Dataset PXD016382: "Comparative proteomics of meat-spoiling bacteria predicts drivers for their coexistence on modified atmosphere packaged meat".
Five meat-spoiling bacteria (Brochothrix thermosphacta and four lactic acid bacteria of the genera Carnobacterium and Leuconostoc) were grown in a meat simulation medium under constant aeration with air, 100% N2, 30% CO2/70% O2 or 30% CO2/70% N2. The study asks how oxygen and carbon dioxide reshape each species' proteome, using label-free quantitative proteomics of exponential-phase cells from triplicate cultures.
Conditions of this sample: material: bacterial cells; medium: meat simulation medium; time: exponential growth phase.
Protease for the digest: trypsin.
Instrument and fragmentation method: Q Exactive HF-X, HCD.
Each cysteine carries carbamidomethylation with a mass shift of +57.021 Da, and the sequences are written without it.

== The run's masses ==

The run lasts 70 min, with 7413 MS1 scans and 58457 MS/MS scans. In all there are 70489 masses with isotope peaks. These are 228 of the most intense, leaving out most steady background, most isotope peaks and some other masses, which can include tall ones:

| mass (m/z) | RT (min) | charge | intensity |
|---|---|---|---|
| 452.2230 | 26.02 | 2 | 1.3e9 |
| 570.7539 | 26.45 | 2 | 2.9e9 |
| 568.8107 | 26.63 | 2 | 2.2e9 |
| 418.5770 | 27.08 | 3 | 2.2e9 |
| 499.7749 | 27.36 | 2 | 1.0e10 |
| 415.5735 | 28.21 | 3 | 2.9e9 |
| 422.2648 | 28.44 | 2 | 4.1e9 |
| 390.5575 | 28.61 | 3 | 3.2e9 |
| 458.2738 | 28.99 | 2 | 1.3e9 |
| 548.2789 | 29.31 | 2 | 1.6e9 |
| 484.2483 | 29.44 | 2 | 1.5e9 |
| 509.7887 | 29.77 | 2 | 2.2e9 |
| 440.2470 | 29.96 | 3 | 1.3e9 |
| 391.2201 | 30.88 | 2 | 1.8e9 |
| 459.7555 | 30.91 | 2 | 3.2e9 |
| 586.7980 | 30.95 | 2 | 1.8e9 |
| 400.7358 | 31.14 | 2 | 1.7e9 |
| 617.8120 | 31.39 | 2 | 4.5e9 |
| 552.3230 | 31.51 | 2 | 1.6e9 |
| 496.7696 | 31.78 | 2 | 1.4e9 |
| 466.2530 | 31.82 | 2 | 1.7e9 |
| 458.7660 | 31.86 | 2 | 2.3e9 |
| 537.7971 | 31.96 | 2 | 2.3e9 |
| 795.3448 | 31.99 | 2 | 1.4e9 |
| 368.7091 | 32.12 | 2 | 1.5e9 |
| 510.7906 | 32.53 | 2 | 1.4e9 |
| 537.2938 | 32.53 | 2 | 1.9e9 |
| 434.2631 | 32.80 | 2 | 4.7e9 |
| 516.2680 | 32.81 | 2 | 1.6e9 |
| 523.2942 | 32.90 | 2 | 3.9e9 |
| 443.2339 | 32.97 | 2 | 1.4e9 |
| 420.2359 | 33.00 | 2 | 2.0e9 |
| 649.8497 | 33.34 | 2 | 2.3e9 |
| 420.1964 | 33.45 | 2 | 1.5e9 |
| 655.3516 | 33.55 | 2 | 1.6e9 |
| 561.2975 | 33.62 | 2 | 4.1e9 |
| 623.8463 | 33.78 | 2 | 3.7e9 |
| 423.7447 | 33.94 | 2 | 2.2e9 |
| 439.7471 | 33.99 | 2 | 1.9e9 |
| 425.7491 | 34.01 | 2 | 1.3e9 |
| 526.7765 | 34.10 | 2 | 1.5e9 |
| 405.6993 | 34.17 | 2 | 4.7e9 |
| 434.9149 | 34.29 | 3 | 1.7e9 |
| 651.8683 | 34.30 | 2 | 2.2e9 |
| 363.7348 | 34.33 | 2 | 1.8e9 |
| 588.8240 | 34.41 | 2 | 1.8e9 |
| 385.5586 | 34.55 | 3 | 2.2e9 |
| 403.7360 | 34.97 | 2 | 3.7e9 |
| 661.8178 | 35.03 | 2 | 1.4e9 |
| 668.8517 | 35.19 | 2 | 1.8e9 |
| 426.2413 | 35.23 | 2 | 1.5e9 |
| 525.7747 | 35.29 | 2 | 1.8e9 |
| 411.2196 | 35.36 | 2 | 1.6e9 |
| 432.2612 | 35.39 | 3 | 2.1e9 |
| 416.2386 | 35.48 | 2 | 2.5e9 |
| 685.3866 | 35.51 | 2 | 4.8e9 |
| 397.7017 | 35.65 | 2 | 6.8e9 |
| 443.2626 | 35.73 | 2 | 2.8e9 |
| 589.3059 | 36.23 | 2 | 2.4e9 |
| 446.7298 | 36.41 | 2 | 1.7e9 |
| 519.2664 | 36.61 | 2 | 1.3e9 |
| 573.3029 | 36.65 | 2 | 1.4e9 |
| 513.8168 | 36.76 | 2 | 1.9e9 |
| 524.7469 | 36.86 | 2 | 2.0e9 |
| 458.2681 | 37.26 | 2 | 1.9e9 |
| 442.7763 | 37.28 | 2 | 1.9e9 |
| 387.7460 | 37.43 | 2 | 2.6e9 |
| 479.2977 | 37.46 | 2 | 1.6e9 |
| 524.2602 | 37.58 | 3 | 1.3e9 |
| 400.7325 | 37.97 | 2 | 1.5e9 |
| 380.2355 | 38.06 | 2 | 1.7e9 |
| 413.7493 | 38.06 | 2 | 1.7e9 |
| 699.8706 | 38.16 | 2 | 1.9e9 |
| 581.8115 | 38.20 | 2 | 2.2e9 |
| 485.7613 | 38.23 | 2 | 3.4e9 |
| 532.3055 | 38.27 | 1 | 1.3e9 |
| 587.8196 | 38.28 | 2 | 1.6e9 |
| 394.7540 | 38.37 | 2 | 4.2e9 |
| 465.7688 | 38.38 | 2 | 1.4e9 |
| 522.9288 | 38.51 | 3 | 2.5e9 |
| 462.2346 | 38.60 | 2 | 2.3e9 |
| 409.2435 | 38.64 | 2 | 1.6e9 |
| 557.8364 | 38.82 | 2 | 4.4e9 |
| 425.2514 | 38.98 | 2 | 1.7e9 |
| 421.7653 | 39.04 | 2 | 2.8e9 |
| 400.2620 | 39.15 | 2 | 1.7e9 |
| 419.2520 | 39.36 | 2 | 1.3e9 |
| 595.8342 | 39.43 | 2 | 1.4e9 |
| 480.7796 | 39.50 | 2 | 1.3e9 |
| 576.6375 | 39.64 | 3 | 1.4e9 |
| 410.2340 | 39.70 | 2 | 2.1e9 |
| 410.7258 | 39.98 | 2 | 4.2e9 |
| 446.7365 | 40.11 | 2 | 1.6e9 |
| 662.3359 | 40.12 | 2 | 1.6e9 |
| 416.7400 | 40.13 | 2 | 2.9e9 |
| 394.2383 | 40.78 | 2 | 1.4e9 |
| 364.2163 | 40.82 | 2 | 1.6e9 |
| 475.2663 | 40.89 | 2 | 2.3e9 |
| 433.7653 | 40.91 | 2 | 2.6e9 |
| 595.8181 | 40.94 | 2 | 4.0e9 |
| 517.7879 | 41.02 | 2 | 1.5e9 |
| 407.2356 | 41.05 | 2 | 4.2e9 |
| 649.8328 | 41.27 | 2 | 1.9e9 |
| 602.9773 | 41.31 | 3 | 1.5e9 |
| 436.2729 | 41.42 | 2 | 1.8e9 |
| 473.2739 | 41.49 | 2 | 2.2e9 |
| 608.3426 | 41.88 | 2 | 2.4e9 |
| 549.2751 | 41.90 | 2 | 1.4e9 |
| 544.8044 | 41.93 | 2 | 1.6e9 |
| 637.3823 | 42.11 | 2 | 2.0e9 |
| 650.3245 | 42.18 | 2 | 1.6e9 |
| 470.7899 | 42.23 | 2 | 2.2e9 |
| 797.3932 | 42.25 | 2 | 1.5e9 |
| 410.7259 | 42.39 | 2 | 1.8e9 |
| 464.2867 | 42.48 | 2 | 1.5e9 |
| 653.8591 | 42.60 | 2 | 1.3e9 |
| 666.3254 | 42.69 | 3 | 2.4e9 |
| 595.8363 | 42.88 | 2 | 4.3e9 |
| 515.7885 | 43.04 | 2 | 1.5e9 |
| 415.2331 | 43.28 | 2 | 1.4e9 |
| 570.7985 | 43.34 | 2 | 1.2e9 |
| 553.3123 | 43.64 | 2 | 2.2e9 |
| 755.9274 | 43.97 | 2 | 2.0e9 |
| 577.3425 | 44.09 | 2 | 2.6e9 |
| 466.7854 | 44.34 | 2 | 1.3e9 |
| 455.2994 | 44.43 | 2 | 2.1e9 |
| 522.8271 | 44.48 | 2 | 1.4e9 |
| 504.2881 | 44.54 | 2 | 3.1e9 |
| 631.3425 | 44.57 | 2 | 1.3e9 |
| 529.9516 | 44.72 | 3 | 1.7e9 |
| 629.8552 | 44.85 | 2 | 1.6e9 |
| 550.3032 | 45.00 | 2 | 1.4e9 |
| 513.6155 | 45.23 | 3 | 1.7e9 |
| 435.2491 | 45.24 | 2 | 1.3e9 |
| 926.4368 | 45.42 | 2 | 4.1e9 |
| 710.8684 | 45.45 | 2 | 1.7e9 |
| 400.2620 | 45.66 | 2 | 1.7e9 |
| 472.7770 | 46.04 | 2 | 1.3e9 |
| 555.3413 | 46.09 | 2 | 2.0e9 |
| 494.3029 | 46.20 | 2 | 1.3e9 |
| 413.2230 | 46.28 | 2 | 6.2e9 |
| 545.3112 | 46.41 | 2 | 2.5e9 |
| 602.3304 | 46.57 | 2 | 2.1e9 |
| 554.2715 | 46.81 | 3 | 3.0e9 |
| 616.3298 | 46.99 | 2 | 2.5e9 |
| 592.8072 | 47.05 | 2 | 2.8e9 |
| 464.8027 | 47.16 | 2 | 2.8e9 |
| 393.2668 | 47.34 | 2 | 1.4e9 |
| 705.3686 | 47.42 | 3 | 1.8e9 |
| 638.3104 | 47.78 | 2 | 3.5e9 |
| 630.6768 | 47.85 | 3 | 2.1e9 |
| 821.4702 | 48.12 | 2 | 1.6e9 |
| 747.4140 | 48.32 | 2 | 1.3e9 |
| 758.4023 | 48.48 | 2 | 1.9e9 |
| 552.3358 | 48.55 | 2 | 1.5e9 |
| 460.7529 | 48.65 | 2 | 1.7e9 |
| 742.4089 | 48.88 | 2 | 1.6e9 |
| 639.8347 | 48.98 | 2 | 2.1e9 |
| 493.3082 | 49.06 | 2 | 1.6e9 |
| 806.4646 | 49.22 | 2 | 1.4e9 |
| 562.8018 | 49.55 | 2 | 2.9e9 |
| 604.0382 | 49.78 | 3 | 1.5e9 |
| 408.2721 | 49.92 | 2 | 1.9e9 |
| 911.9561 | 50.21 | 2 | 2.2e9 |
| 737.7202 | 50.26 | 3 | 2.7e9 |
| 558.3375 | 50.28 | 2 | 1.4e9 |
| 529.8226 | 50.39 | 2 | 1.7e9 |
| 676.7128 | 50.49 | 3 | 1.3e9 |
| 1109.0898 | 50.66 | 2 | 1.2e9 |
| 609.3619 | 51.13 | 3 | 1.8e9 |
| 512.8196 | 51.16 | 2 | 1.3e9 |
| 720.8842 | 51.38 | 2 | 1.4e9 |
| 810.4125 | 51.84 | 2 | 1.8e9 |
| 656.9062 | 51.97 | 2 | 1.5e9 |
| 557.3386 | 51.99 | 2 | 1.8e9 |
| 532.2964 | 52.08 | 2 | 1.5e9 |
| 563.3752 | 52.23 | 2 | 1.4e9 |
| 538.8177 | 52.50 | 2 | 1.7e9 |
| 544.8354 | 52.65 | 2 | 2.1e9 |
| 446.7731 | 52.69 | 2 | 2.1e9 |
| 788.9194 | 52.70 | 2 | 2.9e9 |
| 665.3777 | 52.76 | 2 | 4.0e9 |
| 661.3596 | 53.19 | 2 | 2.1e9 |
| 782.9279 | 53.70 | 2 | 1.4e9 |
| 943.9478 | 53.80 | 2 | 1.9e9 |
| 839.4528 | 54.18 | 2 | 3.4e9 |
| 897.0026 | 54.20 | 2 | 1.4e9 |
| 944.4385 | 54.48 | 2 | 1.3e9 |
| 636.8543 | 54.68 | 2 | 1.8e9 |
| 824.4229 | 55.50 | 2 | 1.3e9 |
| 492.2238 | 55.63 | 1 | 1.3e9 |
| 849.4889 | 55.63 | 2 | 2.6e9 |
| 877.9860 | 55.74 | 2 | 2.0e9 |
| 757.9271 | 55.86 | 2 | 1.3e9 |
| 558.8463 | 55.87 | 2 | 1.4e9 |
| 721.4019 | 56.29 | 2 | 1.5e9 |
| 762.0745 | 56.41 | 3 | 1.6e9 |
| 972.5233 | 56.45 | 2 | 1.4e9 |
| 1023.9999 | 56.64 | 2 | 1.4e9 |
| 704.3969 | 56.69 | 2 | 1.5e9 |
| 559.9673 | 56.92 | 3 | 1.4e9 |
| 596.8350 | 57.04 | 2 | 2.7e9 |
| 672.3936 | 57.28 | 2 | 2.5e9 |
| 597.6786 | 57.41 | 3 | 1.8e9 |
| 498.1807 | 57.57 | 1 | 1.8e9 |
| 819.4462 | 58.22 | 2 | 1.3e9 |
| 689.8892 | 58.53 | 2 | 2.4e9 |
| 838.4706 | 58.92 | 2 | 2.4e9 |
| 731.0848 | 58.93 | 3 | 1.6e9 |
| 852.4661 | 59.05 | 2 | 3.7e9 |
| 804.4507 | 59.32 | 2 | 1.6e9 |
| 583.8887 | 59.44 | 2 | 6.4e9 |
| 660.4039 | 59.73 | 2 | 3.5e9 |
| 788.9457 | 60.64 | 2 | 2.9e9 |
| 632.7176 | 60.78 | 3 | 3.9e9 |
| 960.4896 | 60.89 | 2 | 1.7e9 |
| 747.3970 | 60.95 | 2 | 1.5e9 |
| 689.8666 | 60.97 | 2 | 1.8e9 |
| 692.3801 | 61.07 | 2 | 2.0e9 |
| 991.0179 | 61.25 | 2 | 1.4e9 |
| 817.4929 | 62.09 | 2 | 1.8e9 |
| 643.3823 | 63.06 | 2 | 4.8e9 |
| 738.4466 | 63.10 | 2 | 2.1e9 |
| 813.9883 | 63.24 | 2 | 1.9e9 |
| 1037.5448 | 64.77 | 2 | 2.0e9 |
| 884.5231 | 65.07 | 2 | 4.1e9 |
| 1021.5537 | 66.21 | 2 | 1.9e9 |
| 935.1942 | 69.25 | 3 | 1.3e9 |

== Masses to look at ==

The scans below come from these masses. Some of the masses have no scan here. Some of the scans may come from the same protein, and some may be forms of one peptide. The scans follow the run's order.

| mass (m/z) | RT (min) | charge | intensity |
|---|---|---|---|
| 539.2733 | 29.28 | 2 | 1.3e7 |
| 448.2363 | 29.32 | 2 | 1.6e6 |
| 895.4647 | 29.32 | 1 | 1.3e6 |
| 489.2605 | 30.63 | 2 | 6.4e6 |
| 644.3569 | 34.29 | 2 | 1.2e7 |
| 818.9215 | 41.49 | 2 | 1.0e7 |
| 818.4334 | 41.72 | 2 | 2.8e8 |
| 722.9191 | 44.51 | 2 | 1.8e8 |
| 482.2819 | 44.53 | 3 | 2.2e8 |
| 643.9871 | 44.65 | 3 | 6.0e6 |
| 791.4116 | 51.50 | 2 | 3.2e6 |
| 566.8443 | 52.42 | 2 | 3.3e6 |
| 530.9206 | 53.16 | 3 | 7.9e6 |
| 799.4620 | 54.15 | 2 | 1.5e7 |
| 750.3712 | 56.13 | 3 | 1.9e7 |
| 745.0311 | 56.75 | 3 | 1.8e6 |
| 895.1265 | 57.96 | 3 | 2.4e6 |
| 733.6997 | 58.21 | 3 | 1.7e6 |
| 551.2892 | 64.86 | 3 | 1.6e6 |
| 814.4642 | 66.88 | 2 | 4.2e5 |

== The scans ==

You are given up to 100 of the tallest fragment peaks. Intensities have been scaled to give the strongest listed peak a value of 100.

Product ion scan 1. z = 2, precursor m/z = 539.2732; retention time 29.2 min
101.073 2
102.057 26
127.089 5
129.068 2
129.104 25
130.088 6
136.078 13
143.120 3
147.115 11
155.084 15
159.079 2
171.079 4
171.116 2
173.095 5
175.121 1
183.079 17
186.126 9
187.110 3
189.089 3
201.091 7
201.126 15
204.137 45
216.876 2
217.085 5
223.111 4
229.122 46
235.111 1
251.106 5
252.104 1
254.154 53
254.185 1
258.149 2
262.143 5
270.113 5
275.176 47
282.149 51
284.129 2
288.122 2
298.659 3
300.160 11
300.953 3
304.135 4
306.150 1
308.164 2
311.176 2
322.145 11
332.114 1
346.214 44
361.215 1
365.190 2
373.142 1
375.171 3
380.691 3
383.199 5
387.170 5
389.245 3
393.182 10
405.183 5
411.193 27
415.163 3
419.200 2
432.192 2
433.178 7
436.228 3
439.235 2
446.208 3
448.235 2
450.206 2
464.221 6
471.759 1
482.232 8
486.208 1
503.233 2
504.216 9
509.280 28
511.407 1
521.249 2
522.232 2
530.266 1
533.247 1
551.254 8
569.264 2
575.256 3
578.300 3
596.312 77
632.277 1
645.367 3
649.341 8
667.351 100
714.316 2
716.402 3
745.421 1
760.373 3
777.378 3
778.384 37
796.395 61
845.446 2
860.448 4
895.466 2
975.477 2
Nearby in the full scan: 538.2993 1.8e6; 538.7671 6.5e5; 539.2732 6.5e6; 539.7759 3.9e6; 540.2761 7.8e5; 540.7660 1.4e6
Interpretation: (pyro)-EAVEASYAAGK
Chance of being right: 75%
Lower-ranked matches: something else, probability 25%
Source protein: 2,3-bisphosphoglycerate-independent phosphoglycerate mutase (pgm, A0A2X0R8V4), if the peptide is right
Fragment ions:
101.073	int. AG-CO
102.057	imm E
129.068	int. AG
129.104	y1-H2O
130.088	y1-NH3
136.078	imm Y
143.120	int. AV-CO
147.115	y1
155.084	a2
159.079	int. AS
171.116	int. AV
173.095	int. EA-CO
183.079	b2
186.126	y2-H2O
187.110	y2-NH3
201.091	int. EA
201.126	int. VE-CO
204.137	y2
223.111	int. SY-CO
229.122	int. VE
235.111	int. YA
251.106	int. SY
254.154	a3
258.149	y3-NH3
270.113	int. EAS-H2O
275.176	y3
282.149	b3
288.122	int. EAS
298.659	y6(2+)
300.160	int. AVE
304.135	int. ASY-H2O
306.150	int. YAA
322.145	int. ASY
346.214	y4
383.199	a4
393.182	b4-H2O
411.193	b4
439.235	y9-H2O(2+)
448.235	y9(2+)
464.221	b5-H2O
482.232	b5
509.280	y5
530.266	prec-H2O(2+)
551.254	b6-H2O
569.264	b6
578.300	y6-H2O
596.312	y6
649.341	y7-H2O
667.351	y7
714.316	b7-H2O
778.384	y8-H2O
796.395	y8
895.466	y9

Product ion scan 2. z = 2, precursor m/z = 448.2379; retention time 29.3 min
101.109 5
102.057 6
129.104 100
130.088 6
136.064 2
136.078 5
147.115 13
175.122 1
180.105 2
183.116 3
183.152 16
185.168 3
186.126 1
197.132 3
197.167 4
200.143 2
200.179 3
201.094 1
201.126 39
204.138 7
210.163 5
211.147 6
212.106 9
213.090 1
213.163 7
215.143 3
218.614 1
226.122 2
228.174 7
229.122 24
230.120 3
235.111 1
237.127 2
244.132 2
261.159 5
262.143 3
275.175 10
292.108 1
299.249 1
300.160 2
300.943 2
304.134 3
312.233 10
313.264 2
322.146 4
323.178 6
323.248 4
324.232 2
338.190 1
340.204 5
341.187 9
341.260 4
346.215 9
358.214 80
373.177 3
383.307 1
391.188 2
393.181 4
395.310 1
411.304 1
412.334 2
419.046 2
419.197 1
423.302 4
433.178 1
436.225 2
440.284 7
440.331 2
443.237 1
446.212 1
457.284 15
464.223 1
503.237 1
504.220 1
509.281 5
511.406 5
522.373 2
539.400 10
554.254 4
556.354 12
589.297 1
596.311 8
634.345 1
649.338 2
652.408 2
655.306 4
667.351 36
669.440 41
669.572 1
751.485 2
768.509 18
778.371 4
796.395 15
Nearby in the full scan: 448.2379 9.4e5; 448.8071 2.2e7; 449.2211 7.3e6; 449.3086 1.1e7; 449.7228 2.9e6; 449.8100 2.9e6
Interpretation: VEASYAAGK
Chance of being right: 99%
Source protein: 2,3-bisphosphoglycerate-independent phosphoglycerate mutase (pgm, A0A2X0R8V4)
Fragment ions:
101.109	imm K
102.057	imm E
129.104	y1-H2O
130.088	y1-NH3
136.078	imm Y
147.115	y1
186.126	y2-H2O
201.126	a2
204.138	y2
229.122	b2
275.175	y3
300.160	b3
304.134	int. ASY-H2O
322.146	int. ASY
346.215	y4
393.181	int. ASYA
509.281	y5
596.311	y6
649.338	y7-H2O
667.351	y7
796.395	y8

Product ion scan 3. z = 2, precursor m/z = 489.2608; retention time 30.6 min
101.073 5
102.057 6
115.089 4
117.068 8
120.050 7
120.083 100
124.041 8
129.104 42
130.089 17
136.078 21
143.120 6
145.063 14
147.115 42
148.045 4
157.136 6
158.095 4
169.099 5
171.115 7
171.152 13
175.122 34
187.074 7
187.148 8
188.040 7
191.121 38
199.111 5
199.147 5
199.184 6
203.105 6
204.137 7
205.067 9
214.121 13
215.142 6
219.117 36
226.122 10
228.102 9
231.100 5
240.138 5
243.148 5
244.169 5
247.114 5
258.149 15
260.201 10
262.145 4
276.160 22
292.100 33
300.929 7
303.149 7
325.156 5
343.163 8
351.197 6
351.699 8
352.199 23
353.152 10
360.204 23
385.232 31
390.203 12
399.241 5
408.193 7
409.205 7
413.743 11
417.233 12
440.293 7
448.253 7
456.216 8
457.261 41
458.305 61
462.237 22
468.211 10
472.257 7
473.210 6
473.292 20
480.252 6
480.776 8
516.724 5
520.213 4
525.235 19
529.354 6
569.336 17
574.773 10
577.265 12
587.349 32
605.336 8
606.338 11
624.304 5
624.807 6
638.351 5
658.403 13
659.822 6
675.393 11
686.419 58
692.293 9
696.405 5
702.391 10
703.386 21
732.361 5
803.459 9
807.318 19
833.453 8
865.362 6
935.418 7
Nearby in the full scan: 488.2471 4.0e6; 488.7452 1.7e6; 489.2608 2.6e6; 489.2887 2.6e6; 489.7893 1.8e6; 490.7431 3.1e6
Interpretation: SGM(ox)VEPTIK
Chance of being right: 99%
Source protein: 2,3-bisphosphoglycerate-independent phosphoglycerate mutase (pgm, A0A2X0R8V4)
Fragment ions:
102.057	imm E
117.068	a2
129.104	y1-H2O
130.089	y1-NH3
145.063	b2
147.115	y1
228.102	b3-CH4SO
260.201	y2
292.100	b3
385.232	y7-CH4SO(2+)
417.233	y7(2+)
440.293	y4-H2O
456.216	b5-CH4SO
457.261	prec-CH4SO(2+)
458.305	y4
473.210	int. M(ox)VEP
480.252	prec-H2O(2+)
520.213	b5
569.336	y5-H2O
587.349	y5
686.419	y6
833.453	y7

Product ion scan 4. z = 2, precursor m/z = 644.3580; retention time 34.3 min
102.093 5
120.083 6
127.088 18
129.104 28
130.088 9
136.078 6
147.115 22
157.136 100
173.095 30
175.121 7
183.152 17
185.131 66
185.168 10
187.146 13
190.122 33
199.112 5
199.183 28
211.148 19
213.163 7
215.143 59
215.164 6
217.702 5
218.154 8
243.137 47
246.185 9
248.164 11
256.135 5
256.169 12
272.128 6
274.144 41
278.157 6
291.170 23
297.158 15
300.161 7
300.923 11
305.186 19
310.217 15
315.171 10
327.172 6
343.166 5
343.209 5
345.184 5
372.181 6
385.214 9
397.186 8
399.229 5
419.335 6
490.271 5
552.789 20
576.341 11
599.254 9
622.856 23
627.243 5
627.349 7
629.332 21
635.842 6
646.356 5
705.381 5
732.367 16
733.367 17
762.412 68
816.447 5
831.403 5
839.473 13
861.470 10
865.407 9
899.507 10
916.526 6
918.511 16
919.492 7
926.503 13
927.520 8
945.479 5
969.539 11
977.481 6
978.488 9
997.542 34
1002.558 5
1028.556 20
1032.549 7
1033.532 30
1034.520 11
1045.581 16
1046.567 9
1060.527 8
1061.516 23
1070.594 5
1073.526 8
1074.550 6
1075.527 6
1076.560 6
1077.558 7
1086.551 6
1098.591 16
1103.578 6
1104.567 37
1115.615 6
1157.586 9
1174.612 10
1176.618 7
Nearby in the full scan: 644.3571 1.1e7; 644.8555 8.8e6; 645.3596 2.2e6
Interpretation: AIANGVGETAVSAK
Chance of being right: 99%
Source protein: 2,3-bisphosphoglycerate-independent phosphoglycerate mutase (pgm, A0A2X0R8V4)
Fragment ions:
129.104	y1-H2O
130.088	y1-NH3
147.115	y1
157.136	a2
185.131	b2
218.154	y2
256.169	b3
305.186	y3
343.166	int. GVGE
576.341	y6
635.842	prec-NH3(2+)
705.381	y7
762.412	y8
918.511	y10
1032.549	y11
1086.551	y12-NH3
1103.578	y12

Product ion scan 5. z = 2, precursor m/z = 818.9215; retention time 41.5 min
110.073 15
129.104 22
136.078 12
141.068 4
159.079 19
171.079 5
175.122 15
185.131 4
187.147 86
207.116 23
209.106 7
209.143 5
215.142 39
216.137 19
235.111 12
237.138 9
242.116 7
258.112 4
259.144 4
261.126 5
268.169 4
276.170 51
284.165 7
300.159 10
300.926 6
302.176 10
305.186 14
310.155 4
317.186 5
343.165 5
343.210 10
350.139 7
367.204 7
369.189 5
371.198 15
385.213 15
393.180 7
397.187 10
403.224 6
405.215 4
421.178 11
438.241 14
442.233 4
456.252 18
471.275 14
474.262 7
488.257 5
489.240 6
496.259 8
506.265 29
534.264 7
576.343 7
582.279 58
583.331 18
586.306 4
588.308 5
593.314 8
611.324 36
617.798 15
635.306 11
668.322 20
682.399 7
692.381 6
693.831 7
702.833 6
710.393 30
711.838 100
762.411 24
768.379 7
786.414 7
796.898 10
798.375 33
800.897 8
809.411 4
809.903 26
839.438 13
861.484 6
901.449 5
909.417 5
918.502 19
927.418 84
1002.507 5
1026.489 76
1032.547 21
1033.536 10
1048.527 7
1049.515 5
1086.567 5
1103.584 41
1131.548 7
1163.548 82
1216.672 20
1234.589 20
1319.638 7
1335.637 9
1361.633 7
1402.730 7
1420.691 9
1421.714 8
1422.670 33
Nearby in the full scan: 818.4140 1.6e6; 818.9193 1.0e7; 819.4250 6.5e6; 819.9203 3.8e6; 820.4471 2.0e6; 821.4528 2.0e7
Compared with scan 4, this peptide measures about 349.13 Da heavier. Shared peaks include that scan's y3, y6, y8, y10, y11 and y12. Shifted by that mass: scan 4's b2 to 534.264 (b5 here).
Interpretation: AYN(deam)AIANGVGETAVSAK
Chance of being right: 99%
Source protein: 2,3-bisphosphoglycerate-independent phosphoglycerate mutase (pgm, A0A2X0R8V4)
Fragment ions:
129.104	y1-H2O
136.078	imm Y
207.116	a2
235.111	b2
305.186	y3
350.139	b3
393.180	a4
421.178	b4
506.265	a5
534.264	b5
576.343	y6
762.411	y8
861.484	y9
918.502	y10
1032.547	y11
1086.567	y12-NH3
1103.584	y12
1216.672	y13
1402.730	y15

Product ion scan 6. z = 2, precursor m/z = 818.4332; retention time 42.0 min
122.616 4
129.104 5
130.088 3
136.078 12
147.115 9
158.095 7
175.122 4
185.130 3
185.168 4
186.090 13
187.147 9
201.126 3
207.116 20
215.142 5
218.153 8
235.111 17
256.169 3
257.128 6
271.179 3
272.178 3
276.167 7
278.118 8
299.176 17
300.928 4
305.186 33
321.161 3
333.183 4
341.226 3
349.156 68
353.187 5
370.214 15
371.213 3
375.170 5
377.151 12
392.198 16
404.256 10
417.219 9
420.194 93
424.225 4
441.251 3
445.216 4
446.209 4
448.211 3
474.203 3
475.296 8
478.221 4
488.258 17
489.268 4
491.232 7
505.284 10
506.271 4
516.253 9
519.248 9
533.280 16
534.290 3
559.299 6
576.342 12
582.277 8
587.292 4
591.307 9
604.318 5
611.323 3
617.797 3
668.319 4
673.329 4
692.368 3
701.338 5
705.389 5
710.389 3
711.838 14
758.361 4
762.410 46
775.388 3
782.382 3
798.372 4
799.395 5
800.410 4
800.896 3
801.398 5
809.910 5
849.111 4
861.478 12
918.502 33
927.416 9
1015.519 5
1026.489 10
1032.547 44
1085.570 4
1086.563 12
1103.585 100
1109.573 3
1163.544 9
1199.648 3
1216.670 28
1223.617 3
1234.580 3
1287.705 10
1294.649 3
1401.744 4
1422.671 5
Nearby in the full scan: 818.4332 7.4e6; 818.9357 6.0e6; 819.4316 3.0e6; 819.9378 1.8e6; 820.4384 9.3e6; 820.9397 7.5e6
Against scan 5, the neutral mass is about 0.98 Da lighter. Shared peaks include scan 5's y3, y6, y8, y9, y10, y11, y12 and y13. Moved by the same mass: that scan's b3 to 349.156, b4 to 420.194, b5 to 533.280, y15 to 1401.744.
Interpretation: AYNAIANGVGETAVSAK
Chance of being right: 99%
Source protein: 2,3-bisphosphoglycerate-independent phosphoglycerate mutase (pgm, A0A2X0R8V4)
Fragment ions:
129.104	y1-H2O
130.088	y1-NH3
136.078	imm Y
147.115	y1
158.095	int. NA-CO
185.130	int. AI
186.090	int. NA
201.126	y2-NH3
207.116	a2
218.153	y2
235.111	b2
256.169	int. AIA
278.118	int. YN
299.176	int. NAI
305.186	y3
321.161	a3
349.156	b3
370.214	int. NAIA
392.198	a4
404.256	y4
420.194	b4
475.296	y5
505.284	a5
516.253	b5-NH3
533.280	b5
576.342	y6
587.292	b6-NH3
604.318	b6
692.368	y15-H2O(2+)
701.338	b7-NH3
705.389	y7
758.361	b8-NH3
762.410	y8
775.388	b8
861.478	y9
918.502	y10
1015.519	y11-NH3
1032.547	y11
1085.570	y12-H2O
1086.563	y12-NH3
1103.585	y12
1199.648	y13-NH3
1216.670	y13
1287.705	y14
1401.744	y15

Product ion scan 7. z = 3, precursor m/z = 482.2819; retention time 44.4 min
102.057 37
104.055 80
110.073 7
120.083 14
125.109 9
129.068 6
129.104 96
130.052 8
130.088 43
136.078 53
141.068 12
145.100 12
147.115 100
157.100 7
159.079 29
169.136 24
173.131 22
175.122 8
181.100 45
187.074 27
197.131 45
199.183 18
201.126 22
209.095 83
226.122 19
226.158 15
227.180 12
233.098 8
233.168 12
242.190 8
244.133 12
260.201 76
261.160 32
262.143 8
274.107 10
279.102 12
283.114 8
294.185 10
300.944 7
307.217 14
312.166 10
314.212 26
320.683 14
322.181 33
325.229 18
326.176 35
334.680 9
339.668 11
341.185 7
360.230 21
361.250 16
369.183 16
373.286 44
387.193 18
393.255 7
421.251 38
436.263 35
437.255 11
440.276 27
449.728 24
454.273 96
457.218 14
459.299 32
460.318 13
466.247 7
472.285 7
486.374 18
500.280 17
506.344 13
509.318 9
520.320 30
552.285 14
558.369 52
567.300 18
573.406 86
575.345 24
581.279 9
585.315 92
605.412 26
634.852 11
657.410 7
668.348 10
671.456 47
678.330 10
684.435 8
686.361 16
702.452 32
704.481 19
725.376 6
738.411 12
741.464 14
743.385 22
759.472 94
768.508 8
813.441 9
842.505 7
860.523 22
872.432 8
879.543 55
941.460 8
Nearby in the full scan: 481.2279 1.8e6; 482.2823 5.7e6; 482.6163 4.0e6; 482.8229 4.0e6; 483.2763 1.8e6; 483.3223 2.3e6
Interpretation: KPVEMTGESLIIK
Chance of being right: 99%
Source protein: 2,3-bisphosphoglycerate-independent phosphoglycerate mutase (pgm, A0A2X0R8V4)
Fragment ions:
102.057	imm E
104.055	imm M
129.104	y1-H2O
130.088	y1-NH3
141.068	int. TG-H2O
147.115	y1
159.079	int. TG
169.136	int. PV-CO
173.131	int. SL-CO
187.074	int. GE
197.131	int. PV
199.183	int. LI-CO
201.126	int. SL
226.158	b2
227.180	int. LI
233.098	int. MT
242.190	y2-H2O
260.201	y2
274.107	int. GES
307.217	b3-H2O
314.212	int. SLI
325.229	b3
326.176	int. PVE
334.680	b6-H2O(2+)
373.286	y3
387.193	int. GESL
436.263	b4-H2O
454.273	b4
457.218	int. PVEM
486.374	y4
567.300	b5-H2O
573.406	y5
585.315	b5
668.348	b6-H2O
684.435	y6-H2O
686.361	b6
702.452	y6
725.376	b7-H2O
741.464	y7-H2O
743.385	b7
759.472	y7
842.505	y8-H2O
860.523	y8
872.432	b8
941.460	b9-H2O

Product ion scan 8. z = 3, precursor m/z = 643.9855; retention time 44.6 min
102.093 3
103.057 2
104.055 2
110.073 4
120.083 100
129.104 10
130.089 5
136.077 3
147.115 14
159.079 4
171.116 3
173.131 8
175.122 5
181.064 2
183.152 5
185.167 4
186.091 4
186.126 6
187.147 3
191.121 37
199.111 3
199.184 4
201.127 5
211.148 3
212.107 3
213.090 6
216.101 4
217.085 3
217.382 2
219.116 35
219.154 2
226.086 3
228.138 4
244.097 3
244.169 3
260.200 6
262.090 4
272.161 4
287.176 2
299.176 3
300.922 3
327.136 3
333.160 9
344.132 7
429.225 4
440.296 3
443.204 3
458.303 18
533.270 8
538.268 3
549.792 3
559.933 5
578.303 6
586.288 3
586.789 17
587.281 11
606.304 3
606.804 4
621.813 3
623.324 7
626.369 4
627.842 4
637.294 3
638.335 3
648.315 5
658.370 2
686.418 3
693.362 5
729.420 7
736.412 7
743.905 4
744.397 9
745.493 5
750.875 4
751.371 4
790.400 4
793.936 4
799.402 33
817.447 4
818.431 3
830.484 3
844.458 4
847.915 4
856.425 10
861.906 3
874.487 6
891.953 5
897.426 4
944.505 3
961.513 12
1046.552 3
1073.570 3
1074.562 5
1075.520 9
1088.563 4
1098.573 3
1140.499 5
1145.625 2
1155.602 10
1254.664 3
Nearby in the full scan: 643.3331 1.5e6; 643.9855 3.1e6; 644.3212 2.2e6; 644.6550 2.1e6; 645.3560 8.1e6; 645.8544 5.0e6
Compared with scan 3, the neutral mass is about 952.43 Da heavier. Recurring here: that scan's y1, y2, y4 and y6.
Interpretation: FANPDMVGHSGMVEPTIK
Chance of being right: 99%
Source protein: 2,3-bisphosphoglycerate-independent phosphoglycerate mutase (pgm, A0A2X0R8V4)
Fragment ions:
104.055	imm M
110.073	imm H
120.083	imm F
129.104	y1-H2O
130.089	y1-NH3
147.115	y1
171.116	int. PT-CO
186.091	int. AN
191.121	a2
199.111	int. PT
212.107	int. NP
213.090	int. PD
219.116	b2
260.200	y2
327.136	int. NPD
333.160	b3
344.132	int. PDM
440.296	y4-H2O
443.204	int. PDMV
458.303	y4
533.270	y15(3+)
549.792	y10(2+)
578.303	y11(2+)
627.842	y12(2+)
686.418	y6
693.362	y13(2+)
750.875	y14(2+)
751.371	y14(2+)+i
790.400	y15-H2O(2+)
799.402	y15(2+)
847.915	y16-NH3(2+)
856.425	y16(2+)
874.487	y8
961.513	y9
1098.573	y10
1155.602	y11
1254.664	y12

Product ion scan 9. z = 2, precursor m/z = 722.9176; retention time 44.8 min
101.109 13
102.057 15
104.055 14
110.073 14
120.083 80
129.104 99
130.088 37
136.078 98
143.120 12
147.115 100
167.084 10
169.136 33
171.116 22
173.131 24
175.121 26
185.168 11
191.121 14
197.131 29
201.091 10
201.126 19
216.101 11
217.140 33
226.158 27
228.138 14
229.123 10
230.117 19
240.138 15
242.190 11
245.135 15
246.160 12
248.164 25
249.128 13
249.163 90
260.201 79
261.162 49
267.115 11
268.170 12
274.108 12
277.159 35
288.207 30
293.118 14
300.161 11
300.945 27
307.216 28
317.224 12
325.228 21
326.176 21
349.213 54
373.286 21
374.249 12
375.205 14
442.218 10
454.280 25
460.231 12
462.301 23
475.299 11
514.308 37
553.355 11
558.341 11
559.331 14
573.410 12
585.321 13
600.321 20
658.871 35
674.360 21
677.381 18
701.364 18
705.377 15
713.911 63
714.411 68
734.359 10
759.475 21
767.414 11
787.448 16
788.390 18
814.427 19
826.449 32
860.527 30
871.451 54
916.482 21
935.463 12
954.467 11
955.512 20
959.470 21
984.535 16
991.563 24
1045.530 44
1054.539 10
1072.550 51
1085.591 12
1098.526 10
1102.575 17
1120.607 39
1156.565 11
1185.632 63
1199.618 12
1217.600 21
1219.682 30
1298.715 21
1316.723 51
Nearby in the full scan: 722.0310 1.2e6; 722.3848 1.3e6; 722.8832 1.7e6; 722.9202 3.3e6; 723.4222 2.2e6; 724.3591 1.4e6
The same neutral mass as scan 7, in a different charge state and at about the same time. Recurring here: that scan's b3, b5, y1, y2, y3, y5, y7 and y8.
Interpretation: KPVEMTGESLIIK
Chance of being right: 99%
Source protein: 2,3-bisphosphoglycerate-independent phosphoglycerate mutase (pgm, A0A2X0R8V4)
Fragment ions:
101.109	a1
102.057	imm E
104.055	imm M
129.104	y1-H2O
130.088	y1-NH3
147.115	y1
226.158	b2
242.190	y2-H2O
260.201	y2
274.108	int. GES
307.216	b3-H2O
325.228	b3
326.176	int. PVE
373.286	y3
573.410	y5
585.321	b5
658.871	y12(2+)
713.911	prec-H2O(2+)
714.411	prec-NH3(2+)
759.475	y7
860.527	y8
959.470	b9
991.563	y9
1054.539	b10-H2O
1072.550	b10
1120.607	y10
1185.632	b11
1219.682	y11
1298.715	b12
1316.723	y12

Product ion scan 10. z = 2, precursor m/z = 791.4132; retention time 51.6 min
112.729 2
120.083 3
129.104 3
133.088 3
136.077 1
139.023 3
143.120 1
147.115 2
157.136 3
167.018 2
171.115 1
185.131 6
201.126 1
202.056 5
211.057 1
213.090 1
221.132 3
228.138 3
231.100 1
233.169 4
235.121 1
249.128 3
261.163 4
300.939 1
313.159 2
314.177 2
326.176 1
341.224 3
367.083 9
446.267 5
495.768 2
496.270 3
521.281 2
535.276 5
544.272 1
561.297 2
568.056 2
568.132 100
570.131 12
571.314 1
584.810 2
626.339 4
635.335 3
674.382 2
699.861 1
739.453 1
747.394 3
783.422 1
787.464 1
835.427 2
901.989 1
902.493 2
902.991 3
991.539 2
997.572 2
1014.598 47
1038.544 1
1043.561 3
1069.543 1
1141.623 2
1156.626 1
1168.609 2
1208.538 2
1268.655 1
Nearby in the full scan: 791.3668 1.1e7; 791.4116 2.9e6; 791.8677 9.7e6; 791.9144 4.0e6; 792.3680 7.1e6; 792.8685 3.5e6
Interpretation: IAETEKYPHVTFF
Chance of being right: 80%
Lower-ranked matches: something else, probability 20%
Source protein: 2,3-bisphosphoglycerate-independent phosphoglycerate mutase (pgm, A0A2X0R8V4), if the peptide is right
Fragment ions:
120.083	imm F
136.077	imm Y
157.136	a2
185.131	b2
313.159	y2
314.177	b3
535.276	b9(2+)
544.272	b5
584.810	b10(2+)
626.339	b11-H2O(2+)
635.335	b11(2+)
699.861	b12-H2O(2+)
747.394	y6
835.427	b7
1038.544	y8
1069.543	b9
1168.609	b10
1268.655	y10

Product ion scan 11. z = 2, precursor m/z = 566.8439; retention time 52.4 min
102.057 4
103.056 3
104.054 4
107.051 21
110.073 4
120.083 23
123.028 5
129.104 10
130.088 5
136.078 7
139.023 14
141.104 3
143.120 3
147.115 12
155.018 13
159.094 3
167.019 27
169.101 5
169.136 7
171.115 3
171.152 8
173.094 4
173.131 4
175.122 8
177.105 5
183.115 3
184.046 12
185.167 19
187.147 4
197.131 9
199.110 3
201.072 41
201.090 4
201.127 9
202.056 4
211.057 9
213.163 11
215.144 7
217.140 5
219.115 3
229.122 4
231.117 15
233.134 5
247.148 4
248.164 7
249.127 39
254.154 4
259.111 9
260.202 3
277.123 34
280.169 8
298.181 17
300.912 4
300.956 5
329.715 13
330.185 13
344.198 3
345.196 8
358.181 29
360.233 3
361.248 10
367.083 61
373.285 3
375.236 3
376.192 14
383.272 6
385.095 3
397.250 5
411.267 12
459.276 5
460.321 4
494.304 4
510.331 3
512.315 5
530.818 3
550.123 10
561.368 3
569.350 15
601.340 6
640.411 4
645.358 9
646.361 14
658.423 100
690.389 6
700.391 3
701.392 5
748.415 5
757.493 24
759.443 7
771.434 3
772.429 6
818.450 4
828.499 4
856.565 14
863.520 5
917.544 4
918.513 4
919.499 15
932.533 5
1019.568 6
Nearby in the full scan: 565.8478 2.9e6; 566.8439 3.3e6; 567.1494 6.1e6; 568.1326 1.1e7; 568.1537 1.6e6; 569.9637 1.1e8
Interpretation: EFVVPTVITK
Chance of being right: 99%
Source protein: 2,3-bisphosphoglycerate-independent phosphoglycerate mutase (pgm, A0A2X0R8V4)
Fragment ions:
102.057	a1
120.083	imm F
129.104	y1-H2O
130.088	y1-NH3
147.115	y1
248.164	y2
249.127	a2
259.111	b2-H2O
277.123	b2
280.169	int. VPT-H2O
298.181	int. VPT
329.715	y6(2+)
358.181	b3-H2O
361.248	y3
376.192	b3
397.250	int. VVPT
411.267	int. PTVI
460.321	y4
512.315	int. PTVIT
561.368	y5
640.411	y6-H2O
658.423	y6
757.493	y7
772.429	b7
856.565	y8

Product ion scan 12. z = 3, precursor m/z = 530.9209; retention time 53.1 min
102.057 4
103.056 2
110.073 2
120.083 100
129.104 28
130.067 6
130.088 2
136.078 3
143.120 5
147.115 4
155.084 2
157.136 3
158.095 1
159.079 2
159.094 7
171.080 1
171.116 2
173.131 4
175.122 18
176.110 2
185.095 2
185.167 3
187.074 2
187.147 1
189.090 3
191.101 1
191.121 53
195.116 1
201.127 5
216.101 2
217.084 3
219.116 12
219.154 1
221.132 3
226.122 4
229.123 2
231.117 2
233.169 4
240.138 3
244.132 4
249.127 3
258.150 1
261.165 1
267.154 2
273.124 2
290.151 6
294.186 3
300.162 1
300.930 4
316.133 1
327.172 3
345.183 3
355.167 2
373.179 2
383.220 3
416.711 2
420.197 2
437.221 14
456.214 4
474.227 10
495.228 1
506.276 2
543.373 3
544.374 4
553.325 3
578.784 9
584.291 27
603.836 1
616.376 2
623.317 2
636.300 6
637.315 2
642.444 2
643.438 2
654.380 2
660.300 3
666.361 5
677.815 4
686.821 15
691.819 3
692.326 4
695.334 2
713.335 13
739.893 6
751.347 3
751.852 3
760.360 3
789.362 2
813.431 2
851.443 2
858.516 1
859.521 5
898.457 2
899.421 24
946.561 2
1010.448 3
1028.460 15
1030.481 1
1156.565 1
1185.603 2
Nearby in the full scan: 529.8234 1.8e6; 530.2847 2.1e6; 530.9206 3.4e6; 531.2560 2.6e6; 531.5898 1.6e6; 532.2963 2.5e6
Interpretation: AFTDKEWEFFDR
Chance of being right: 99%
Source protein: 2,3-bisphosphoglycerate-independent phosphoglycerate mutase (pgm, A0A2X0R8V4)
Fragment ions:
102.057	imm E
120.083	imm F
158.095	y1-NH3
159.094	imm W
175.122	y1
189.090	int. TD-CO
191.121	a2
217.084	int. TD
219.116	b2
221.132	int. FT-CO
231.117	int. FT-H2O
240.138	int. KE-H2O
244.132	int. DK
249.127	int. FT
258.150	int. KE
273.124	y2-NH3
290.151	y2
316.133	int. EW
327.172	int. TDK-H2O
345.183	int. TDK
355.167	int. DKE-H2O
373.179	int. DKE
420.197	y3-NH3
437.221	y3
474.227	int. TDKE
495.228	b8-H2O(2+)
578.784	y8(2+)
584.291	y4
636.300	y9(2+)
677.815	y10-H2O(2+)
686.821	y10(2+)
692.326	b6
695.334	y5-H2O
713.335	y5
751.347	y11-H2O(2+)
751.852	y11-NH3(2+)
760.360	y11(2+)
899.421	y6
1010.448	y7-H2O
1028.460	y7
1156.565	y8

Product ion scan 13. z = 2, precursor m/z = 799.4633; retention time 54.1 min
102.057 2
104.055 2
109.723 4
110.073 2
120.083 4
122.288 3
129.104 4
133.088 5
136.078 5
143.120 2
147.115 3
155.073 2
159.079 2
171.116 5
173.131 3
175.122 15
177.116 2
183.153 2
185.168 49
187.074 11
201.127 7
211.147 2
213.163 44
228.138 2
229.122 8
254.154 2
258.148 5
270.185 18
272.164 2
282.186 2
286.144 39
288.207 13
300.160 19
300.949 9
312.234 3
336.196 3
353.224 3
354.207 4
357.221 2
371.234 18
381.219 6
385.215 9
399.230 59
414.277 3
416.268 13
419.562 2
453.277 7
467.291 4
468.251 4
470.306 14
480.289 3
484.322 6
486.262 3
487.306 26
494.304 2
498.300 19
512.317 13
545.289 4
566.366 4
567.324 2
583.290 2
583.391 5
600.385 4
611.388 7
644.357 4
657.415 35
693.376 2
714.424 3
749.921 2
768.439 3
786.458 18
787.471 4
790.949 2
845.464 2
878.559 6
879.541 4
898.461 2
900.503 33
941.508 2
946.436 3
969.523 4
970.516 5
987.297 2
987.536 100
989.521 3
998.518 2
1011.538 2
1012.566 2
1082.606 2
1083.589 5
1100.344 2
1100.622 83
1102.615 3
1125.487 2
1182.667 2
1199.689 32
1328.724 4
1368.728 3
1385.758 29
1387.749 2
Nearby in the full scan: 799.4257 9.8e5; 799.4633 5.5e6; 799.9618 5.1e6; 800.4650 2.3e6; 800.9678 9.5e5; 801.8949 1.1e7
Interpretation: VLGEVLSNEGLAQLR
Chance of being right: 99%
Source protein: 2,3-bisphosphoglycerate-independent phosphoglycerate mutase (pgm, A0A2X0R8V4)
Fragment ions:
102.057	imm E
143.120	int. LG-CO
159.079	int. GE-CO
171.116	int. LG
173.131	int. LS-CO
175.122	y1
185.168	a2
187.074	int. GE
201.127	int. LS
213.163	b2
229.122	int. EV
270.185	b3
286.144	int. GEV
288.207	y2
300.160	int. LGE
371.234	a4
381.219	b4-H2O
385.215	y7-NH3(2+)
399.230	b4
416.268	y3
470.306	a5
480.289	b5-H2O
487.306	y4
498.300	b5
583.391	a6
611.388	b6
657.415	y6
749.921	y14(2+)
786.458	y7
790.949	prec-NH3(2+)
900.503	y8
941.508	b9
969.523	y9-H2O
970.516	y9-NH3
987.536	y9
1082.606	y10-H2O
1083.589	y10-NH3
1100.622	y10
1182.667	y11-NH3
1199.689	y11
1368.728	y13-NH3
1385.758	y13

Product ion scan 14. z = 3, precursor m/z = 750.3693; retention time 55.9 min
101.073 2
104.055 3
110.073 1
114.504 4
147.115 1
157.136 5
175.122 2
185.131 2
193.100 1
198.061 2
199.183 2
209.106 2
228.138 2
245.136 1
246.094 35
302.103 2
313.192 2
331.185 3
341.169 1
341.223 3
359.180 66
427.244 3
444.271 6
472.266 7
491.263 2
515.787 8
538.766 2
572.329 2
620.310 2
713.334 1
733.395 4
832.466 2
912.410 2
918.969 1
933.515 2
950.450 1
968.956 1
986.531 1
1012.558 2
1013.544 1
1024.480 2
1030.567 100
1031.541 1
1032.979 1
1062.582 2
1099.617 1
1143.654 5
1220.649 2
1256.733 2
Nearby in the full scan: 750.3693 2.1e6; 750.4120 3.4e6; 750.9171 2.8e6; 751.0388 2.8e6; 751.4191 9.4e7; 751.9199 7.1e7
Interpretation: AIQLSNAFTDKEW(diox)EFFDR
Chance of being right: 35%
Lower-ranked matches: something else, probability 65%
Source protein: 2,3-bisphosphoglycerate-independent phosphoglycerate mutase (pgm, A0A2X0R8V4), if the peptide is right
Fragment ions:
101.073	imm Q
157.136	a2
175.122	y1
185.131	b2
313.192	b3
713.334	y5
912.410	y14(2+)
968.956	y15(2+)
1024.480	y16-NH3(2+)
1032.979	y16(2+)

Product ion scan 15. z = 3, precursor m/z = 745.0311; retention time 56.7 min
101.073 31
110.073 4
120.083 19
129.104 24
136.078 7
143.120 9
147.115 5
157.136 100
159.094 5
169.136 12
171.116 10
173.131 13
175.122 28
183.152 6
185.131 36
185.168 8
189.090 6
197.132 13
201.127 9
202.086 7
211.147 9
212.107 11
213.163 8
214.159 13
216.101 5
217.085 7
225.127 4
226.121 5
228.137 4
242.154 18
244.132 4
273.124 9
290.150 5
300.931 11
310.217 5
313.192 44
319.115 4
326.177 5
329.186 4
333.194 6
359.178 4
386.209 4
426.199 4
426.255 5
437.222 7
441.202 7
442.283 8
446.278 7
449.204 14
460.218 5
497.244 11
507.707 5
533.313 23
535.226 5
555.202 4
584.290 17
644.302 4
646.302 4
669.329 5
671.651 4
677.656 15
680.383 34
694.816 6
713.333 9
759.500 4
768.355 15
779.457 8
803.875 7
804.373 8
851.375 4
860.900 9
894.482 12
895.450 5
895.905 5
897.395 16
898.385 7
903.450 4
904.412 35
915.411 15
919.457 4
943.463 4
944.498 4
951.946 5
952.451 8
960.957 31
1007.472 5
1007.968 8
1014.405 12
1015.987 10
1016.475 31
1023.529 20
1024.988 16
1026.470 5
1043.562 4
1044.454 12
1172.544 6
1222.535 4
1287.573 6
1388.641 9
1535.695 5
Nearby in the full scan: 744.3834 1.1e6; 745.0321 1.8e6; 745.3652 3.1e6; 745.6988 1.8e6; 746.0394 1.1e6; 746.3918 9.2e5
Relative to scan 12, this peptide measures about 642.33 Da heavier. The peaks in common include scan 12's y1, y2, y3, y4 and y5.
Interpretation: AIQLSNAFTDKEW(ox)EFFDR
Chance of being right: 90%
Source protein: 2,3-bisphosphoglycerate-independent phosphoglycerate mutase (pgm, A0A2X0R8V4)
Fragment ions:
101.073	imm Q
120.083	imm F
157.136	a2
159.094	imm W
173.131	int. LS-CO
175.122	y1
185.131	b2
189.090	int. TD-CO
201.127	int. LS
202.086	int. SN
214.159	int. IQ-CO
217.085	int. TD
242.154	int. IQ
244.132	int. DK
273.124	y2-NH3
290.150	y2
313.192	b3
329.186	int. QLS
386.209	int. LSNA
437.222	y3
449.204	y6-H2O(2+)
584.290	y4
644.302	y9(2+)
680.383	b7-H2O
694.816	y10(2+)
713.333	y5
768.355	y11(2+)
803.875	y12(2+)
804.373	y12(2+)+i
860.900	y13(2+)
895.905	y14-NH3(2+)
897.395	y6-H2O
898.385	y6-NH3
904.412	y14(2+)
915.411	y6
951.946	y15-H2O(2+)
952.451	y15-NH3(2+)
960.957	y15(2+)
1015.987	y16-H2O(2+)
1016.475	y16-NH3(2+)
1024.988	y16(2+)
1044.454	y7
1172.544	y8
1287.573	y9
1388.641	y10
1535.695	y11

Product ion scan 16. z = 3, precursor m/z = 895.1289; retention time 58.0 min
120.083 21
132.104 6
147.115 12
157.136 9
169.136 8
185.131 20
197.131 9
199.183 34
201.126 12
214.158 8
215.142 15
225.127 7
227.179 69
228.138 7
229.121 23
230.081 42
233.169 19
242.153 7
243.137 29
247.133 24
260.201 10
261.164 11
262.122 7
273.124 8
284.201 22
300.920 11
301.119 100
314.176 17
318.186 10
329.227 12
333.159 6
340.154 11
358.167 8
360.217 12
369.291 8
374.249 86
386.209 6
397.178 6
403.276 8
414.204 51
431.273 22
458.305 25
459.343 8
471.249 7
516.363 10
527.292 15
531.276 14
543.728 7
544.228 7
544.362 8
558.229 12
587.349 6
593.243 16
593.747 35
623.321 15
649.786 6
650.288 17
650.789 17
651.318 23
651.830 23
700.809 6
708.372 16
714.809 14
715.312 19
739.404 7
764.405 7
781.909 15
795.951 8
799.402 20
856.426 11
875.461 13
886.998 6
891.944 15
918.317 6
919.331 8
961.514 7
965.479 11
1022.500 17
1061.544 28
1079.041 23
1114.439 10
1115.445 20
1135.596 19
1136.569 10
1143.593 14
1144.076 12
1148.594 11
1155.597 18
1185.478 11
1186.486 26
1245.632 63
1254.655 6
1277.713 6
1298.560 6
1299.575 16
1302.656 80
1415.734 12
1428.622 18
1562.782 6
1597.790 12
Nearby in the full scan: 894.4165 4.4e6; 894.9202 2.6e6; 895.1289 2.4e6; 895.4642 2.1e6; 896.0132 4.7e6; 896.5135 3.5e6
Compared with scan 8, this peptide measures about 753.43 Da heavier. Shared peaks include scan 8's y1, y2, y4, y9, y11, y15(2+) and y16(2+).
Interpretation: NDAIILNFANPDMVGHSGMVEPTIK
Chance of being right: 99%
Source protein: 2,3-bisphosphoglycerate-independent phosphoglycerate mutase (pgm, A0A2X0R8V4)
Fragment ions:
120.083	imm F
147.115	y1
230.081	b2
260.201	y2
273.124	a3
301.119	b3
333.159	int. NFA
386.209	a4
397.178	b4-NH3
414.204	b4
458.305	y4
527.292	b5
587.349	y5
799.402	y15(2+)
856.426	y16(2+)
891.944	y17(2+)
961.514	y9
965.479	y18(2+)
1022.500	y19(2+)
1079.041	y20(2+)
1135.596	y21(2+)
1155.597	y11
1597.790	y15
Likely interfering peptide: LIFIGPSPEAISQMGTK (2+), giving b2 227.179, b3 374.249, b5 544.362, y6 651.318, y7 764.405, y10 1061.544, y12 1245.632, y13 1302.656, y14 1415.734

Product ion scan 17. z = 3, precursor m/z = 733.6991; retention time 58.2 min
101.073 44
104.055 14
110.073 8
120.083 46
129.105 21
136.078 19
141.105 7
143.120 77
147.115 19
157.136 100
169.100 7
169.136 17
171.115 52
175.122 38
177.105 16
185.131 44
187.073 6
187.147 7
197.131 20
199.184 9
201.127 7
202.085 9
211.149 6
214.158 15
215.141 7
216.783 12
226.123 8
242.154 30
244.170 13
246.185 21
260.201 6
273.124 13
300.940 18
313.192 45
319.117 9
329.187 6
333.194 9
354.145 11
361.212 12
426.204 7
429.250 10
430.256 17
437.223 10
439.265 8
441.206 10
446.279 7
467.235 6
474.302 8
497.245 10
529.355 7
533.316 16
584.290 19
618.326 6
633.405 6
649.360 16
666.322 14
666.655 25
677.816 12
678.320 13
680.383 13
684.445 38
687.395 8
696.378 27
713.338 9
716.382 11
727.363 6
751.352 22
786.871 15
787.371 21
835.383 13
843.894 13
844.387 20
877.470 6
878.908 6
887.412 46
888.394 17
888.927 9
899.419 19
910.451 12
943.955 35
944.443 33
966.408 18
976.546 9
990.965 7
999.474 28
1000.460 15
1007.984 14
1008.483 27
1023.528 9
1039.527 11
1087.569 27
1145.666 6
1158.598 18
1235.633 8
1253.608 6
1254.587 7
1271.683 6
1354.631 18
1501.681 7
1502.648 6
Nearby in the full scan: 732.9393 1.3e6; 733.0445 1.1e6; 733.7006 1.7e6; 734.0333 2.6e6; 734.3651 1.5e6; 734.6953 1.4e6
Interpretation: AIQLSNAFTD(-h2o)KEWEFFDR
Chance of being right: 40%
Lower-ranked matches: AIQLSNAFT(-h2o)DKEWEFFDR, probability 30%; AIQLSNAFTDKE(-h2o)WEFFDR, probability 20%
Positional isomers that this scan does not fully resolve.
Source protein: 2,3-bisphosphoglycerate-independent phosphoglycerate mutase (pgm, A0A2X0R8V4)
Fragment ions, taking the likeliest candidate:
101.073	imm Q
120.083	imm F
157.136	a2
175.122	y1
185.131	b2
273.124	y2-NH3
313.192	b3
329.187	int. QLS
437.223	y3
441.206	y6-H2O(2+)
584.290	y4
677.816	y10(2+)
678.320	y10(2+)+i
680.383	b7-H2O
713.338	y5
751.352	y11(2+)
786.871	y12(2+)
787.371	y12(2+)+i
835.383	y13-NH3(2+)
843.894	y13(2+)
887.412	y14(2+)
899.419	y6
943.955	y15(2+)
999.474	y16-NH3(2+)
1007.984	y16(2+)
1008.483	y16(2+)+i
1354.631	y10

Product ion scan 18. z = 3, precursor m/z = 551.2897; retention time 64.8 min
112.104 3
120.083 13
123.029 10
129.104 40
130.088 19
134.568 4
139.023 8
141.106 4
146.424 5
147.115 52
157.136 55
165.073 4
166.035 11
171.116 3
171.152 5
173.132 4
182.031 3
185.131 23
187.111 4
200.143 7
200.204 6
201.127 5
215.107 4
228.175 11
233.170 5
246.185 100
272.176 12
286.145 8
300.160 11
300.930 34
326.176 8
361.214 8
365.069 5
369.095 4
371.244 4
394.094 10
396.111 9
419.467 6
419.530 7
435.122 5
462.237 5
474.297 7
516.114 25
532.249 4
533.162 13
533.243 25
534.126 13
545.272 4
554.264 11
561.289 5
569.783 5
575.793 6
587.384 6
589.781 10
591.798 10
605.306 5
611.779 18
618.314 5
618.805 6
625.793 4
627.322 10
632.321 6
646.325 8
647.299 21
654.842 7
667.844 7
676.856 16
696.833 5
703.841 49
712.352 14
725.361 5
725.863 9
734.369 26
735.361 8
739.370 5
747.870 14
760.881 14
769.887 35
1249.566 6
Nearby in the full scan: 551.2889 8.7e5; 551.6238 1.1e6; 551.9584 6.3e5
Interpretation: LADVAPTMLDLLDVK + a calcium ion in place of two protons (+37.947 Da) (site open)
Chance of being right: 90%
Source protein: 2,3-bisphosphoglycerate-independent phosphoglycerate mutase (pgm, A0A2X0R8V4)
Fragment ions:
129.104	y1-H2O
130.088	y1-NH3
147.115	y1
157.136	a2
171.116	int. VA
185.131	b2
187.111	int. DV-CO
215.107	int. DV
228.175	y2-H2O
246.185	y2
286.145	int. ADV
300.160	b3
361.214	y3
474.297	y4
587.384	y5
591.798	y10(2+)
618.314	y11-H2O(2+)
618.805	y11-NH3(2+)
627.322	y11(2+)
667.844	y12-H2O(2+)
676.856	y12(2+)
725.361	y13-H2O(2+)
725.863	y13-NH3(2+)
734.369	y13(2+)
760.881	y14-H2O(2+)
769.887	y14(2+)

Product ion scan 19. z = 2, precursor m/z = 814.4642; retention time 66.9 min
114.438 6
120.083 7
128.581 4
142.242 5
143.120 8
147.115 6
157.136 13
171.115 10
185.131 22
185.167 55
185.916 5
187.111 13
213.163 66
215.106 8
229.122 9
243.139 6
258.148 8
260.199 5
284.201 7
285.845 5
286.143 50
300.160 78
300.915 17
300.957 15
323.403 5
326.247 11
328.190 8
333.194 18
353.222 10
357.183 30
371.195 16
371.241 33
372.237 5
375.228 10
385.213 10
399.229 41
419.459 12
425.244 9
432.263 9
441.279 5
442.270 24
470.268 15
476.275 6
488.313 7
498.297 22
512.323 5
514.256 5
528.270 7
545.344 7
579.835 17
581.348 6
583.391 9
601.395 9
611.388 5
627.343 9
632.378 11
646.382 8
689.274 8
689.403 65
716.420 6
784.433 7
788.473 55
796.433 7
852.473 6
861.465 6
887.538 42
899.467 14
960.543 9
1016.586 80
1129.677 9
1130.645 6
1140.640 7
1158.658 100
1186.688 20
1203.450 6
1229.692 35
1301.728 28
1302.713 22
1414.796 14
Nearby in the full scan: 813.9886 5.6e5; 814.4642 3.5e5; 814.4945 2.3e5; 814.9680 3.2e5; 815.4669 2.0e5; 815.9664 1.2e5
Interpretation: not identified

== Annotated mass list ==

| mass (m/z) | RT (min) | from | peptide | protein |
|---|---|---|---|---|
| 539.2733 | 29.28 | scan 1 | (pyro)-EAVEASYAAGK (uncertain) | pgm, if the peptide is right |
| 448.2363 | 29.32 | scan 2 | VEASYAAGK | pgm |
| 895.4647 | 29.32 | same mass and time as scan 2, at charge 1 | VEASYAAGK | pgm |
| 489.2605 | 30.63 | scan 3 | SGM(ox)VEPTIK | pgm |
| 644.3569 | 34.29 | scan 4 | AIANGVGETAVSAK | pgm |
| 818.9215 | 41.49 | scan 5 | AYN(deam)AIANGVGETAVSAK | pgm |
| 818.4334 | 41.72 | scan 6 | AYNAIANGVGETAVSAK | pgm |
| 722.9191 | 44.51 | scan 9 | KPVEMTGESLIIK | pgm |
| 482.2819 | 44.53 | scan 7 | KPVEMTGESLIIK | pgm |
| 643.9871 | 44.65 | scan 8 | FANPDMVGHSGMVEPTIK | pgm |
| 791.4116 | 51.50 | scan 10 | IAETEKYPHVTFF (uncertain) | pgm, if the peptide is right |
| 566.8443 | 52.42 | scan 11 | EFVVPTVITK | pgm |
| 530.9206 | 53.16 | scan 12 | AFTDKEWEFFDR | pgm |
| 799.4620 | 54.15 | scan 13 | VLGEVLSNEGLAQLR | pgm |
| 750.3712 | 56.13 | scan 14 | AIQLSNAFTDKEW(diox)EFFDR (only a guess) | pgm, if the peptide is right |
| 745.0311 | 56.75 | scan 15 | AIQLSNAFTDKEW(ox)EFFDR | pgm |
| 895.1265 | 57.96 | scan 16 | NDAIILNFANPDMVGHSGMVEPTIK | pgm |
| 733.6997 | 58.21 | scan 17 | AIQLSNAFTD(-h2o)KEWEFFDR (site uncertain) | pgm |
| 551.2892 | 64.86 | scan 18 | LADVAPTMLDLLDVK + a calcium ion in place of two protons (+37.947 Da) (site open) | pgm |
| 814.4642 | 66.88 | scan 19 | unknown | - |

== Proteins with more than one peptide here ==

- Scans 2, 3, 4, 5, 6, 7, 8, 9, 11, 12, 13, 15, 16, 17 and 18: 12 peptides of 2,3-bisphosphoglycerate-independent phosphoglycerate mutase (pgm, A0A2X0R8V4). These scans cover residues 201-217, 220-228, 231-240, 264-281, 314-328, 390-414 and 482-509 of its 509 residues. Scans 1, 10 and 14 may belong here too.